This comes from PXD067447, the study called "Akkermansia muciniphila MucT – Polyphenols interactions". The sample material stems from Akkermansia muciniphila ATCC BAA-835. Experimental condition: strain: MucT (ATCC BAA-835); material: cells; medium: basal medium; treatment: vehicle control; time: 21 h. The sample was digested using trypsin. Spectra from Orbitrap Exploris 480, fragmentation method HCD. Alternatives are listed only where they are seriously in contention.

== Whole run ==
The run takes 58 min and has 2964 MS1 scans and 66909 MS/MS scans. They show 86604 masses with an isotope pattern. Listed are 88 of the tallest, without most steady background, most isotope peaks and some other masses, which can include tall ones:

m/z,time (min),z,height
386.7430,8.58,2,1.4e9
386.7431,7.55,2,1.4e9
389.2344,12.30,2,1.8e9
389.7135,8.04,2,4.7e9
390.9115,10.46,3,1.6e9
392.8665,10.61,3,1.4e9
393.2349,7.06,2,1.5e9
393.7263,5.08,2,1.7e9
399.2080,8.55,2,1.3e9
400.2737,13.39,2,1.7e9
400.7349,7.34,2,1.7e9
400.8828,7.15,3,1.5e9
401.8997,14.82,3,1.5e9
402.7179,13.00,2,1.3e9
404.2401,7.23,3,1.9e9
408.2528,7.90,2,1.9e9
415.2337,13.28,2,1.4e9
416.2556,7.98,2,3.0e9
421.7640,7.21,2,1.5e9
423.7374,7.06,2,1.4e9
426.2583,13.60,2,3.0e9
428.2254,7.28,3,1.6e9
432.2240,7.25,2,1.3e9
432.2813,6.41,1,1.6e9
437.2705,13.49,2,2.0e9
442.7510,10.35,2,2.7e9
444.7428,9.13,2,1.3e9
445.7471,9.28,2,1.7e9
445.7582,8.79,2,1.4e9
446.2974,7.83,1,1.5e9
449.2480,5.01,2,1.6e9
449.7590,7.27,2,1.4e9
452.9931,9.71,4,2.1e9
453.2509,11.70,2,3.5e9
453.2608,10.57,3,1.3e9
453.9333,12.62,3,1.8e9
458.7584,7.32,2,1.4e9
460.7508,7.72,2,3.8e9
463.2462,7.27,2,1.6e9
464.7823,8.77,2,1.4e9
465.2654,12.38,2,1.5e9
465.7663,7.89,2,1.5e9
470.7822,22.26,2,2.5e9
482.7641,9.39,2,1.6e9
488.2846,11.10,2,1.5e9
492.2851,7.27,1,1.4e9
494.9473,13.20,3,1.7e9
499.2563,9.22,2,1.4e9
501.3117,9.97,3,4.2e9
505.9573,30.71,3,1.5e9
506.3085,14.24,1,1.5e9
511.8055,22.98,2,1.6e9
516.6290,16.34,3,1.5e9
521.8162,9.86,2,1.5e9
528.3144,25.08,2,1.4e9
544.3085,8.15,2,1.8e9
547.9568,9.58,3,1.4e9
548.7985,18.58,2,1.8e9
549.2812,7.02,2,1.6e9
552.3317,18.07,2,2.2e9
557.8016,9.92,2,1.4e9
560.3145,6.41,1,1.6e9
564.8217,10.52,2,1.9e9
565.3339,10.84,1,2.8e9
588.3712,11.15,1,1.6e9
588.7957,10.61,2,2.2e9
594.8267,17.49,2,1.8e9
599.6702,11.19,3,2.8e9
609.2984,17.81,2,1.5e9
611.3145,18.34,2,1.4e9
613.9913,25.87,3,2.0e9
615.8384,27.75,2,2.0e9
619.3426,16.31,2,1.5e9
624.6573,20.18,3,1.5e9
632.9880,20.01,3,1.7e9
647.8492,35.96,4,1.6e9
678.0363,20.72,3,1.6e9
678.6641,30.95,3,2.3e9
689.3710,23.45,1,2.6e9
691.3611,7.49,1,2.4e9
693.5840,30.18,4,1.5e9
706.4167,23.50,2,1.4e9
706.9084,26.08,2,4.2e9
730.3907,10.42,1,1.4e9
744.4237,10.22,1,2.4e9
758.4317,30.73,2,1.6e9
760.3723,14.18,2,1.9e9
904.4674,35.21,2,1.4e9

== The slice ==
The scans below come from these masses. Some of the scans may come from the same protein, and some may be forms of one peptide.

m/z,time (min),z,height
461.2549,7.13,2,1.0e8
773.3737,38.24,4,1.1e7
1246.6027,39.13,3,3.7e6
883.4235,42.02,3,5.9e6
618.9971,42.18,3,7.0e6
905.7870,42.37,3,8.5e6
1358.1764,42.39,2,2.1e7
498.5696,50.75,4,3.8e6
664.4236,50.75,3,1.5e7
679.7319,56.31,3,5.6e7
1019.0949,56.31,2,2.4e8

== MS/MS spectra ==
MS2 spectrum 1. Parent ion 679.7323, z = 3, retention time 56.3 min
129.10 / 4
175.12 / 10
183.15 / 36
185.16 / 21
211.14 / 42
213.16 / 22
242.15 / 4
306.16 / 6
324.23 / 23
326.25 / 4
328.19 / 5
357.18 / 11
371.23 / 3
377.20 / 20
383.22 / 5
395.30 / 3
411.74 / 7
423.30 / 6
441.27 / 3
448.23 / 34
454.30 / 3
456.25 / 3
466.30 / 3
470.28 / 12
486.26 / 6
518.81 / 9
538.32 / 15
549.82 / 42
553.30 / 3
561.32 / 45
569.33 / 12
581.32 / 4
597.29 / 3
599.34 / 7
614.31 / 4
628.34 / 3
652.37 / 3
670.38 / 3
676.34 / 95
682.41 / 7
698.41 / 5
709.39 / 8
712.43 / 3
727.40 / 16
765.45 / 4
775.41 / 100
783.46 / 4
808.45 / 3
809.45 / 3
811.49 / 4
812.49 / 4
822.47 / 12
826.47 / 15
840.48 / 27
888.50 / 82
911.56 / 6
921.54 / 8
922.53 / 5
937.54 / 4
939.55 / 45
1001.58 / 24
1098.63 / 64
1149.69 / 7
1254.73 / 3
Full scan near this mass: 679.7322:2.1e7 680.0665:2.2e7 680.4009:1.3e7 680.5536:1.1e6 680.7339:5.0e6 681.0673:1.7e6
Ions assigned:
ion	m/z
y1+	175.12
y2+	306.16
y3+	377.20
y4+	448.23
y5+	561.32
y6+	676.34
y7+	775.41
y8+	888.50
y9+	1001.58
y10+	1098.63
y10++	549.82
y12+	1254.73
b2+	213.16
b3+	326.25
b4+	454.30
b5+	569.33
b6+	682.41
b7+	783.46
b8+	840.48
b9+	939.55
b11+	1149.69
b7-H2O+	765.45
b8-H2O+	822.47
b9-H2O+	921.54
b9-NH3+	922.53
a2+	185.16
a8+	812.49
a9+	911.56
internal PL-CO	183.15
internal PL	211.14
internal LQ	242.15
internal PLL	324.23
internal LVD	328.19
internal LQD	357.18
internal VPLL	423.30
internal LLVD	441.27
internal VLQD	456.25
internal PLLVD	538.32
What it could be:
1. IVLQDLTGVPLLVDLAAMR (firm, 99%)
From: Aconitate hydratase (Amuc_0904, B2UQK1)

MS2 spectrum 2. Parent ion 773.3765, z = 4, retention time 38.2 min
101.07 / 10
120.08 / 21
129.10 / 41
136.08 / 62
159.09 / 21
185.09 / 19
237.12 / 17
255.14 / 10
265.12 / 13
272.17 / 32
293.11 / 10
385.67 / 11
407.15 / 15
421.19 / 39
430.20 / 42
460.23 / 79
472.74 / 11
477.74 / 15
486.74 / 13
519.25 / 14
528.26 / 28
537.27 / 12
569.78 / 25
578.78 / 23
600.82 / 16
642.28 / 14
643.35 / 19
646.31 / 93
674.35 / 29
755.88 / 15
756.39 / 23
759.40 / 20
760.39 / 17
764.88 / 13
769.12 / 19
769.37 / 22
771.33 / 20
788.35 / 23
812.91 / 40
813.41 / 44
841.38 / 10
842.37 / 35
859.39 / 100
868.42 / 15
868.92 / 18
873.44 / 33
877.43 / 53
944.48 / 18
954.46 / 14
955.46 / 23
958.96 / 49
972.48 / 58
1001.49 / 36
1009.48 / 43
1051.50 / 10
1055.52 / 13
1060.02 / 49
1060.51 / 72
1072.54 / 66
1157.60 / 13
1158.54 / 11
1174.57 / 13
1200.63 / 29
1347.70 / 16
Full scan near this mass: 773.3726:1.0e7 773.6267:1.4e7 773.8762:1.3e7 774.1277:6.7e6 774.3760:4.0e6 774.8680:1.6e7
Ions assigned:
ion	m/z
y2+	272.17
y4+	460.23
y5+	646.31
y6+	759.40
y7+	873.44
y8+	1001.49
y9+	1072.54
y10+	1200.63
y10++	600.82
y11+	1347.70
y11++	674.35
y12++	755.88
y13++	812.91
y14++	877.43
y15++	958.96
y16++	1009.48
y17++	1060.02
y24+++	954.46
b7+	788.35
b8+	859.39
b8++	430.20
b9+	972.48
b9++	486.74
b10++	537.27
b11+	1174.57
y2-NH3+	255.14
y14-H2O++	868.42
y14-NH3++	868.92
y17-NH3++	1051.50
b6-NH3+	642.28
b7-NH3+	771.33
b7-H2O++	385.67
b8-H2O+	841.38
b8-NH3+	842.37
b8-H2O++	421.19
b9-H2O++	477.74
b10-H2O+	1055.52
b10-H2O++	528.26
b11-H2O++	578.78
a1+	101.07
a9+	944.48
precursor-NH3++++	769.12
internal TY-CO	237.12
internal TY	265.12
internal YE	293.11
internal YEN	407.15
immonium F	120.08
immonium Y	136.08
immonium W	159.09
y12++ 13C	756.39
precursor-NH3++++ 13C	769.37
y13++ 13C	813.41
y17++ 13C	1060.51
What it could be:
1. QTGRSEEAITTYENYFKAQNLWGMPR (firm, 99%)
From: Aconitate hydratase (Amuc_0904, B2UQK1)

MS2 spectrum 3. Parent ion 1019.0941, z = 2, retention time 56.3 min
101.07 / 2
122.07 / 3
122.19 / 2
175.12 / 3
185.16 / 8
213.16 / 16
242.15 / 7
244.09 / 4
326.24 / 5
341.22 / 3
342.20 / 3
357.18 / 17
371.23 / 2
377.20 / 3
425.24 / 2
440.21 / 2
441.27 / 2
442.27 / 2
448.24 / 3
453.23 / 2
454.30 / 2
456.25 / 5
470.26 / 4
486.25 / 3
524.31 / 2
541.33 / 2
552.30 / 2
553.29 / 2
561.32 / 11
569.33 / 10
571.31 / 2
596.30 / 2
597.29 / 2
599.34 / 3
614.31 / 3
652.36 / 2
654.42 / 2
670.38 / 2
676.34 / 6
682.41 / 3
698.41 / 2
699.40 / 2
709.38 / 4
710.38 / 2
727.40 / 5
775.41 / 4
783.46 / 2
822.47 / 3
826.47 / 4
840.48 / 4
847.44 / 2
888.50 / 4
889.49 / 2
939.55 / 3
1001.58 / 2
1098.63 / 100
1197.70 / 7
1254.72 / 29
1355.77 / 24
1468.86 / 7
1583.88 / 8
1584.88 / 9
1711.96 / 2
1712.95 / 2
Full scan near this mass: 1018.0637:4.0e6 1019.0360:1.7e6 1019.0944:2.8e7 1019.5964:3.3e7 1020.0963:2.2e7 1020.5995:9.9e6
The same neutral mass as scan 1, at another charge and at about the same time. The peaks in common include scan 1's y4+, y5+, y6+, y7+, y8+, y9+, y10+ and y12+.
Ions assigned:
ion	m/z
y1+	175.12
y3+	377.20
y4+	448.24
y5+	561.32
y6+	676.34
y7+	775.41
y8+	888.50
y9+	1001.58
y10+	1098.63
y11+	1197.70
y12+	1254.72
y13+	1355.77
y14+	1468.86
y15+	1583.88
b2+	213.16
b3+	326.24
b4+	454.30
b5+	569.33
b6+	682.41
b7+	783.46
b8+	840.48
b9+	939.55
b5-NH3+	552.30
b8-H2O+	822.47
a2+	185.16
a5+	541.33
a6+	654.42
internal LQ	242.15
internal QD	244.09
internal VLQ	341.22
internal LQD	357.18
internal LTGV	371.23
internal LLVD	441.27
internal VLQD	456.25
immonium Q	101.07
y15+ 13C	1584.88
What it could be:
1. IVLQDLTGVPLLVDLAAMR (firm, 99%)
From: Aconitate hydratase (Amuc_0904, B2UQK1)

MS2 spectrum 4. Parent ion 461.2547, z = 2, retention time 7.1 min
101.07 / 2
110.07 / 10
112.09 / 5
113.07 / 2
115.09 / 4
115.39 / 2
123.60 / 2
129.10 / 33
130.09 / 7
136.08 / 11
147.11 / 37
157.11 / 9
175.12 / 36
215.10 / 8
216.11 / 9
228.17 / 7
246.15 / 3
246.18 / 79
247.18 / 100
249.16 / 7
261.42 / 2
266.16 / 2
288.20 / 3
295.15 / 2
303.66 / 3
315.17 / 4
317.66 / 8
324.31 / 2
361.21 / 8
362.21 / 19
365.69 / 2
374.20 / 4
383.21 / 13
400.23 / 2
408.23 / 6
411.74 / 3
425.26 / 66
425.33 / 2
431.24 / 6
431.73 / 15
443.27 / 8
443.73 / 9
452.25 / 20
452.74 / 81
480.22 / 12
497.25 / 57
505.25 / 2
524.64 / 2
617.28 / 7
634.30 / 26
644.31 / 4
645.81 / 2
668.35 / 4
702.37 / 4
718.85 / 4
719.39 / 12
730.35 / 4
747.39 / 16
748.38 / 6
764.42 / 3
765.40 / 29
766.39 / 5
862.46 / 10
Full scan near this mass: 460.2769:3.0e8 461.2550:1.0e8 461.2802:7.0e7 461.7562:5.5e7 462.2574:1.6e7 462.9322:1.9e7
Ions assigned:
ion	m/z
y1+	175.12
y2+	288.20
y3+	425.26
y5+	668.35
y6+	765.40
y6++	383.21
b4+	497.25
b5+	634.30
b5++	317.66
b6+	747.39
b6++	374.20
y1-H2O+	157.11
y3-NH3+	408.23
b4-NH3+	480.22
b5-NH3+	617.28
b6-NH3+	730.35
b6-NH3++	365.69
a6+	719.39
precursor-H2O++	452.25
precursor-NH3++	452.74
immonium Q	101.07
immonium H	110.07
immonium R-NH3	112.09
What it could be:
1. RPQDHIR (firm, 99%)
From: Aconitate hydratase (Amuc_0904, B2UQK1)

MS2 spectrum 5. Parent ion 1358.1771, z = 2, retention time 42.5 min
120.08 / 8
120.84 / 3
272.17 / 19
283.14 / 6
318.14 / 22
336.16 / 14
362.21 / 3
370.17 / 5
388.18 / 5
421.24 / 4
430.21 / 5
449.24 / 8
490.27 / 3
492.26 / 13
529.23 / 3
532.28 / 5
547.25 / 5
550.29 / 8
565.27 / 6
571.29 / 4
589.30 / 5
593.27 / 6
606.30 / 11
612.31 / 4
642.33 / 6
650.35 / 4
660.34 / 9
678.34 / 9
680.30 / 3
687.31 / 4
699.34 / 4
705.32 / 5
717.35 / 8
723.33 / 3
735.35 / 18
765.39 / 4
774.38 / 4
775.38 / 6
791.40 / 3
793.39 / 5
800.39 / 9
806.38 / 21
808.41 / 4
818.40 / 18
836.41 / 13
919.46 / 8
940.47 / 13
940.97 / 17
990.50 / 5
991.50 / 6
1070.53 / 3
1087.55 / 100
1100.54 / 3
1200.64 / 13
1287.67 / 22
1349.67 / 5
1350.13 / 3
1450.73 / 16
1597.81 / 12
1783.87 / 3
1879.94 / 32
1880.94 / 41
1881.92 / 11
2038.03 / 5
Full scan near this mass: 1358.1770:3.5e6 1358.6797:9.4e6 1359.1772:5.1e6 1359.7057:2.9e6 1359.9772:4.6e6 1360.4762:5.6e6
Ions assigned:
ion	m/z
y2+	272.17
y4+	492.26
y5+	606.30
y7+	806.38
y8+	919.46
y10+	1087.55
y11+	1200.64
y12+	1287.67
y13+	1450.73
y14+	1597.81
y17+	1879.94
y17++	940.47
b3+	336.16
b4+	449.24
b5+	550.29
b7+	678.34
b9+	836.41
y10-NH3+	1070.53
b3-H2O+	318.14
b5-H2O+	532.28
b6-H2O+	589.30
b7-H2O+	660.34
b8-H2O+	717.35
b9-H2O+	818.40
b12-H2O+	1100.54
a4+	421.24
a7+	650.35
precursor-NH3++	1349.67
internal PGQ	283.14
internal PGQF	430.21
internal PGQFY	593.27
immonium F	120.08
y17++ 13C	940.97
y17+ 13C	1880.94
What it could be:
1. STFITGAGTPGQFYSLPALAENGYPR (firm, 99%)
From: Aconitate hydratase (Amuc_0904, B2UQK1)

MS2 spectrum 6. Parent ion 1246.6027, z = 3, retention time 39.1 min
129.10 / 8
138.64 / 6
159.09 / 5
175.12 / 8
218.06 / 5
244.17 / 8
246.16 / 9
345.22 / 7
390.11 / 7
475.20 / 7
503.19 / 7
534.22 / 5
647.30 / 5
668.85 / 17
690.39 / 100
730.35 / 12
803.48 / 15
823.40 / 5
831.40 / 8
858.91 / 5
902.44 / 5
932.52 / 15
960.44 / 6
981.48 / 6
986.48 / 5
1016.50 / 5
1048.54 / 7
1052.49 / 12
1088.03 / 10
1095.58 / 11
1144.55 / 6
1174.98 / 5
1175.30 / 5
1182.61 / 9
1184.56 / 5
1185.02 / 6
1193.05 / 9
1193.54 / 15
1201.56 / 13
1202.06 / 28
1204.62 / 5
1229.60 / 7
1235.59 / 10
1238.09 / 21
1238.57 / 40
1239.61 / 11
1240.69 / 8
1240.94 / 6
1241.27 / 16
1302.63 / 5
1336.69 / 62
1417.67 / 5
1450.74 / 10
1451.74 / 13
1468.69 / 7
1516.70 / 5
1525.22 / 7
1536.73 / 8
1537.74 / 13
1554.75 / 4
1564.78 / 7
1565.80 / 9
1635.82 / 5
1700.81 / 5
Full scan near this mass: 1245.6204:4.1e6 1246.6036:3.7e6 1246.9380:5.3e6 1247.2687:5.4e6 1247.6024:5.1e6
Ions assigned:
ion	m/z
y1+	175.12
y2+	246.16
y3+	345.22
y6+	690.39
y7+	803.48
y8+	932.52
y9+	1095.58
y10+	1182.61
y12+	1336.69
y12++	668.85
y13+	1450.74
y14+	1564.78
y15+	1635.82
b2+	218.06
b4+	390.11
b5+	503.19
b7+	730.35
b8+	831.40
b9+	960.44
b12+	1302.63
b13+	1417.67
b21++	1144.55
b22++	1201.56
b22-NH3++	1193.05
a5+	475.20
precursor-NH3+++	1240.94
internal PGSYE	534.22
internal PGSYEI	647.30
immonium W	159.09
b22++ 13C	1202.06
precursor-NH3+++ 13C	1241.27
y13+ 13C	1451.74
y14+ 13C	1565.80
What it could be:
1. NCDGLKVTEKDVDNLASWNANNPGSYEIPFTVAR (firm, 99%)
From: Aconitate hydratase (Amuc_0904, B2UQK1)

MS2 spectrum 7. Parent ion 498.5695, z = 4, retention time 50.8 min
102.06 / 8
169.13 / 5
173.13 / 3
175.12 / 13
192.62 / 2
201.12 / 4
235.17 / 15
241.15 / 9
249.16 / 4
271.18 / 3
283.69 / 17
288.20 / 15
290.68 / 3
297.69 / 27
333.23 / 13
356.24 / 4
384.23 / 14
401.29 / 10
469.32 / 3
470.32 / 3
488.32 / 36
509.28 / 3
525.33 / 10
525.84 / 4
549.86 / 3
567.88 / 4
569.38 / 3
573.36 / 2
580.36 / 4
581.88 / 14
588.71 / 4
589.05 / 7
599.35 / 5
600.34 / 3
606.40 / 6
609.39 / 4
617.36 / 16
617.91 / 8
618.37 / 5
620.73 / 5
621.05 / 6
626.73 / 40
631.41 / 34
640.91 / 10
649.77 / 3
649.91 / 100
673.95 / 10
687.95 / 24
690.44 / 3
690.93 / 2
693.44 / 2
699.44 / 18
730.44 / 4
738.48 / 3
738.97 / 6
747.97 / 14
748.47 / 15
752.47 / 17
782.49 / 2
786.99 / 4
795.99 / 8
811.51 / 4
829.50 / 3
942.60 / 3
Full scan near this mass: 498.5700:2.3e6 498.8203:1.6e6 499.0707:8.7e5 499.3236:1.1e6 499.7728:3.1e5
Ions assigned:
ion	m/z
y1+	175.12
y2+	288.20
y3+	401.29
y4+	488.32
y5+	617.36
y6+	730.44
y7+	829.50
y8+	942.60
y9++	549.86
y10++	606.40
y11++	649.91
y12++	699.44
y13++	747.97
y15+++	588.71
y16+++	626.73
b3+	384.23
b3++	192.62
b4++	249.16
b5++	297.69
b6+	693.44
b9++	525.33
b10++	581.88
b11++	631.41
b12++	687.95
b13++	752.47
b14++	795.99
y2-NH3+	271.18
y5-H2O+	599.35
y5-NH3+	600.34
y7-H2O+	811.51
y11-H2O++	640.91
y12-H2O++	690.44
y12-NH3++	690.93
y13-H2O++	738.97
b10-NH3++	573.36
b14-H2O++	786.99
a3+	356.24
internal SI-CO	173.13
internal SI	201.12
immonium E	102.06
y15+++ 13C	589.05
y13++ 13C	748.47
What it could be:
1. LNRLPVSIRIVLESLLR (firm, 99%)
From: Aconitate hydratase (Amuc_0904, B2UQK1)

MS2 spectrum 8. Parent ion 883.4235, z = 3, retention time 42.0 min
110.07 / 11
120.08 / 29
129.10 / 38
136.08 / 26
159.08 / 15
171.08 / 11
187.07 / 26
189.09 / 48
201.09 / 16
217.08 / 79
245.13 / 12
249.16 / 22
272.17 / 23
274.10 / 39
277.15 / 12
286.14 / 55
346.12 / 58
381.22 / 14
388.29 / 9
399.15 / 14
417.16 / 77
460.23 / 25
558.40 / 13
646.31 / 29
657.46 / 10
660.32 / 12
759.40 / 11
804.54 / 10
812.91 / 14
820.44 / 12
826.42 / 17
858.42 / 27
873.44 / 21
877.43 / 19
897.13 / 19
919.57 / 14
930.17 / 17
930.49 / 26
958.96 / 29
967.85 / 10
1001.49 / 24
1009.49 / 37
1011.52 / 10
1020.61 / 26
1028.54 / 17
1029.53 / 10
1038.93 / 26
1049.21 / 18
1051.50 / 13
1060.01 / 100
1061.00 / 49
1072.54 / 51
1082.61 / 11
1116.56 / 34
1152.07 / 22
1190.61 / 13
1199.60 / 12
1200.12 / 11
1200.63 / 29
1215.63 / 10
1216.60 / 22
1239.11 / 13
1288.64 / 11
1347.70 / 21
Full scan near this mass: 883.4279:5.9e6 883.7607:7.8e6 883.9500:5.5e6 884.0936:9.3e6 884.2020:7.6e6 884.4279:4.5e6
Relative to scan 2, the neutral mass is about 442.23 Da lighter. Recurring here: scan 2's y9+, y10+, y11+, y13++, y14++, y15++, y16++ and y17++. Moved by the same mass: scan 2's b7+ to 346.12 (b3+ here), b8+ to 417.16 (b4+ here).
Ions assigned:
ion	m/z
y2+	272.17
y4+	460.23
y5+	646.31
y6+	759.40
y7+	873.44
y8+	1001.49
y9+	1072.54
y10+	1200.63
y11+	1347.70
y13++	812.91
y14++	877.43
y15++	958.96
y16++	1009.49
y17++	1060.01
y18++	1116.56
y19++	1152.07
y20++	1216.60
b2+	217.08
b3+	346.12
b4+	417.16
y17-NH3++	1051.50
b4-H2O+	399.15
a2+	189.09
internal EA	201.09
immonium F	120.08
immonium Y	136.08
What it could be:
1. SEEAITTYENYFKAQNLWGMPR (firm, 99%)
From: Aconitate hydratase (Amuc_0904, B2UQK1)

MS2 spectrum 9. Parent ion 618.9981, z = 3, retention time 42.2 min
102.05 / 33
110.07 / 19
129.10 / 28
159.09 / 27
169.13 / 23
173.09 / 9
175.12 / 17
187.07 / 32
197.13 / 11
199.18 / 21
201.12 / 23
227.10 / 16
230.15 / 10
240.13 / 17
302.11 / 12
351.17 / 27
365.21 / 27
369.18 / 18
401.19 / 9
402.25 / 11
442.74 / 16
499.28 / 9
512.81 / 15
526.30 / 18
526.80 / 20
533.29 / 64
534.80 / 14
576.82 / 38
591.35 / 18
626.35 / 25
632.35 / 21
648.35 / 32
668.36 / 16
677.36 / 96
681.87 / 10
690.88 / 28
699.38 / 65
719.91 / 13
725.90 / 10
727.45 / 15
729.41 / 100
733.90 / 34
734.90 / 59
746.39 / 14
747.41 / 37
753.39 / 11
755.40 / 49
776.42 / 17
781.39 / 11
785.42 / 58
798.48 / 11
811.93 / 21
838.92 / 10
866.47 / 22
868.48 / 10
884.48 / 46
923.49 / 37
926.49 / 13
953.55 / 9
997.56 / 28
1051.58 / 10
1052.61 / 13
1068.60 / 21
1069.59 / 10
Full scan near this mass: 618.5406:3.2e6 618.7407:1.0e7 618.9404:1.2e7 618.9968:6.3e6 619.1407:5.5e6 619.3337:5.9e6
Ions assigned:
ion	m/z
y1+	175.12
y5+	648.35
y6+	747.41
y7+	884.48
y7++	442.74
y8+	997.56
y8++	499.28
y9+	1068.60
y9++	534.80
y10++	591.35
y12++	699.38
y13++	734.90
y14++	785.42
b2+	187.07
y6-H2O+	729.41
y6-H2O++	365.21
y7-H2O+	866.47
y9-NH3+	1051.58
y12-NH3++	690.88
y13-H2O++	725.90
y14-H2O++	776.42
b4-H2O+	369.18
a1+	102.05
internal TA	173.09
internal VT	201.12
immonium H	110.07
What it could be:
1. EGVTATDLALHVTQMLR (firm, 99%)
From: Aconitate hydratase (Amuc_0904, B2UQK1)
Probably mixed in: LIDRKTPEVWDILEEVTKGHPVMLNR, 5+, precursor 618.54. Ions: y3+ 402.25, y4+ 533.29, y5+ 632.35, y8+ 923.49, b8+ 953.55, b9+ 1052.61

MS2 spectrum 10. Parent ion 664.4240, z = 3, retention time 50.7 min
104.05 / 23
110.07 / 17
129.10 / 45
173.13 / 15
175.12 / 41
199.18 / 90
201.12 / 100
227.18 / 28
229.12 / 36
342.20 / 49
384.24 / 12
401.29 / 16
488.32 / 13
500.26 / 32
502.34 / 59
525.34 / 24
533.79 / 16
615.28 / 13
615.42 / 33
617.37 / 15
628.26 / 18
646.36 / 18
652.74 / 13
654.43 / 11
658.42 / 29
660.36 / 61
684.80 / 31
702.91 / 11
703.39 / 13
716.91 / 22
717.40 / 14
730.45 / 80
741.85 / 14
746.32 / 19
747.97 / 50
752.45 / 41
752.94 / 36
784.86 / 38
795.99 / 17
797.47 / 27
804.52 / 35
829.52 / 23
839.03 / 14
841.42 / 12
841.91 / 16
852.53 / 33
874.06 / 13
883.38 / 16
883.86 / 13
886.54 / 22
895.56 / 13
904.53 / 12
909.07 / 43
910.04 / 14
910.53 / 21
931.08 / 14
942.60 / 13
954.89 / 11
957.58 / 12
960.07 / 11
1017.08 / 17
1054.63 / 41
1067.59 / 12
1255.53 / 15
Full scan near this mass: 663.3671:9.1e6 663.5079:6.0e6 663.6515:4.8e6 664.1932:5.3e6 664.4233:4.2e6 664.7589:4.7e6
The same neutral mass as scan 7, at another charge and at about the same time. Shared peaks include that scan's y1+, y3+, y4+, y5+, y6+, y7+, y8+ and y13++.
Ions assigned:
ion	m/z
y1+	175.12
y3+	401.29
y4+	488.32
y5+	617.37
y6+	730.45
y7+	829.52
y8+	942.60
y13++	747.97
y14++	804.52
b3+	384.24
b9++	525.34
b14++	795.99
b15++	852.53
b16++	909.07
y15-NH3++	874.06
y16-NH3++	931.08
precursor-H2O+++	658.42
internal VLE	342.20
What it could be:
1. LNRLPVSIRIVLESLLR (firm, 99%)
From: Aconitate hydratase (Amuc_0904, B2UQK1)

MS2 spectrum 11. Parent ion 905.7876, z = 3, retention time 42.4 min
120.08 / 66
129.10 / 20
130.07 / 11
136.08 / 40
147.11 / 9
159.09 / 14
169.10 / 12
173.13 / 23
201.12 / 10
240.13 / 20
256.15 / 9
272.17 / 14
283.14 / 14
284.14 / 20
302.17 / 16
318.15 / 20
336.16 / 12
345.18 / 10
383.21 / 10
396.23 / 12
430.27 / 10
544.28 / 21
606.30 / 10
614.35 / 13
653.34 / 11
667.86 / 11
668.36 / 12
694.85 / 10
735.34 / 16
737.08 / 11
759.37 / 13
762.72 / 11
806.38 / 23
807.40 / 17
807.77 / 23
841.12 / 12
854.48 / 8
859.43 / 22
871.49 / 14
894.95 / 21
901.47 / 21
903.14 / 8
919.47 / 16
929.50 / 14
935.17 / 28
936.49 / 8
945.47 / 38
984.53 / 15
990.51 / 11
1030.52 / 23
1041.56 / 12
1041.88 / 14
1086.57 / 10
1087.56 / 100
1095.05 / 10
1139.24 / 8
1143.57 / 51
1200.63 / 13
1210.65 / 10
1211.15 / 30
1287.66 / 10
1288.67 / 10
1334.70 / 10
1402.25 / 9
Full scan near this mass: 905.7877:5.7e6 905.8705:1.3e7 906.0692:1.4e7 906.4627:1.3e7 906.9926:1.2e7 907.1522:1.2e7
Same neutral mass as scan 5, at another charge and at about the same time. The peaks in common include that scan's b3+, y2+, y5+, y7+, y8+, y10+, y11+ and y12+.
Ions assigned:
ion	m/z
y2+	272.17
y5+	606.30
y6+	735.34
y7+	806.38
y8+	919.47
y10+	1087.56
y10++	544.28
y11+	1200.63
y12+	1287.66
b3+	336.16
y8-H2O+	901.47
b3-H2O+	318.15
internal PGQ	283.14
immonium F	120.08
immonium Y	136.08
y12+ 13C	1288.67
What it could be:
1. STFITGAGTPGQFYSLPALAENGYPR (good, 90%)
From: Aconitate hydratase (Amuc_0904, B2UQK1)

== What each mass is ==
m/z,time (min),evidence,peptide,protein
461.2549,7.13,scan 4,RPQDHIR,Aconitate hydratase (B2UQK1)
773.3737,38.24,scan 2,QTGRSEEAITTYENYFKAQNLWGMPR,Aconitate hydratase (B2UQK1)
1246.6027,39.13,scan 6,NCDGLKVTEKDVDNLASWNANNPGSYEIPFTVAR,Aconitate hydratase (B2UQK1)
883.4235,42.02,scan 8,SEEAITTYENYFKAQNLWGMPR,Aconitate hydratase (B2UQK1)
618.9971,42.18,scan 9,EGVTATDLALHVTQMLR,Aconitate hydratase (B2UQK1)
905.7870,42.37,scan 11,STFITGAGTPGQFYSLPALAENGYPR,Aconitate hydratase (B2UQK1)
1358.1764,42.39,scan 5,STFITGAGTPGQFYSLPALAENGYPR,Aconitate hydratase (B2UQK1)
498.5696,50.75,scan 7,LNRLPVSIRIVLESLLR,Aconitate hydratase (B2UQK1)
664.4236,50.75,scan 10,LNRLPVSIRIVLESLLR,Aconitate hydratase (B2UQK1)
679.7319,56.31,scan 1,IVLQDLTGVPLLVDLAAMR,Aconitate hydratase (B2UQK1)
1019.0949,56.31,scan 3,IVLQDLTGVPLLVDLAAMR,Aconitate hydratase (B2UQK1)

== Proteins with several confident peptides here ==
- Scans 1, 2, 3, 4, 5, 6, 7, 8, 9, 10 and 11: 8 peptides of Aconitate hydratase (Amuc_0904, B2UQK1). These scans cover residues 7-102, 254-270, 323-348 and 374-380 of its 917 residues.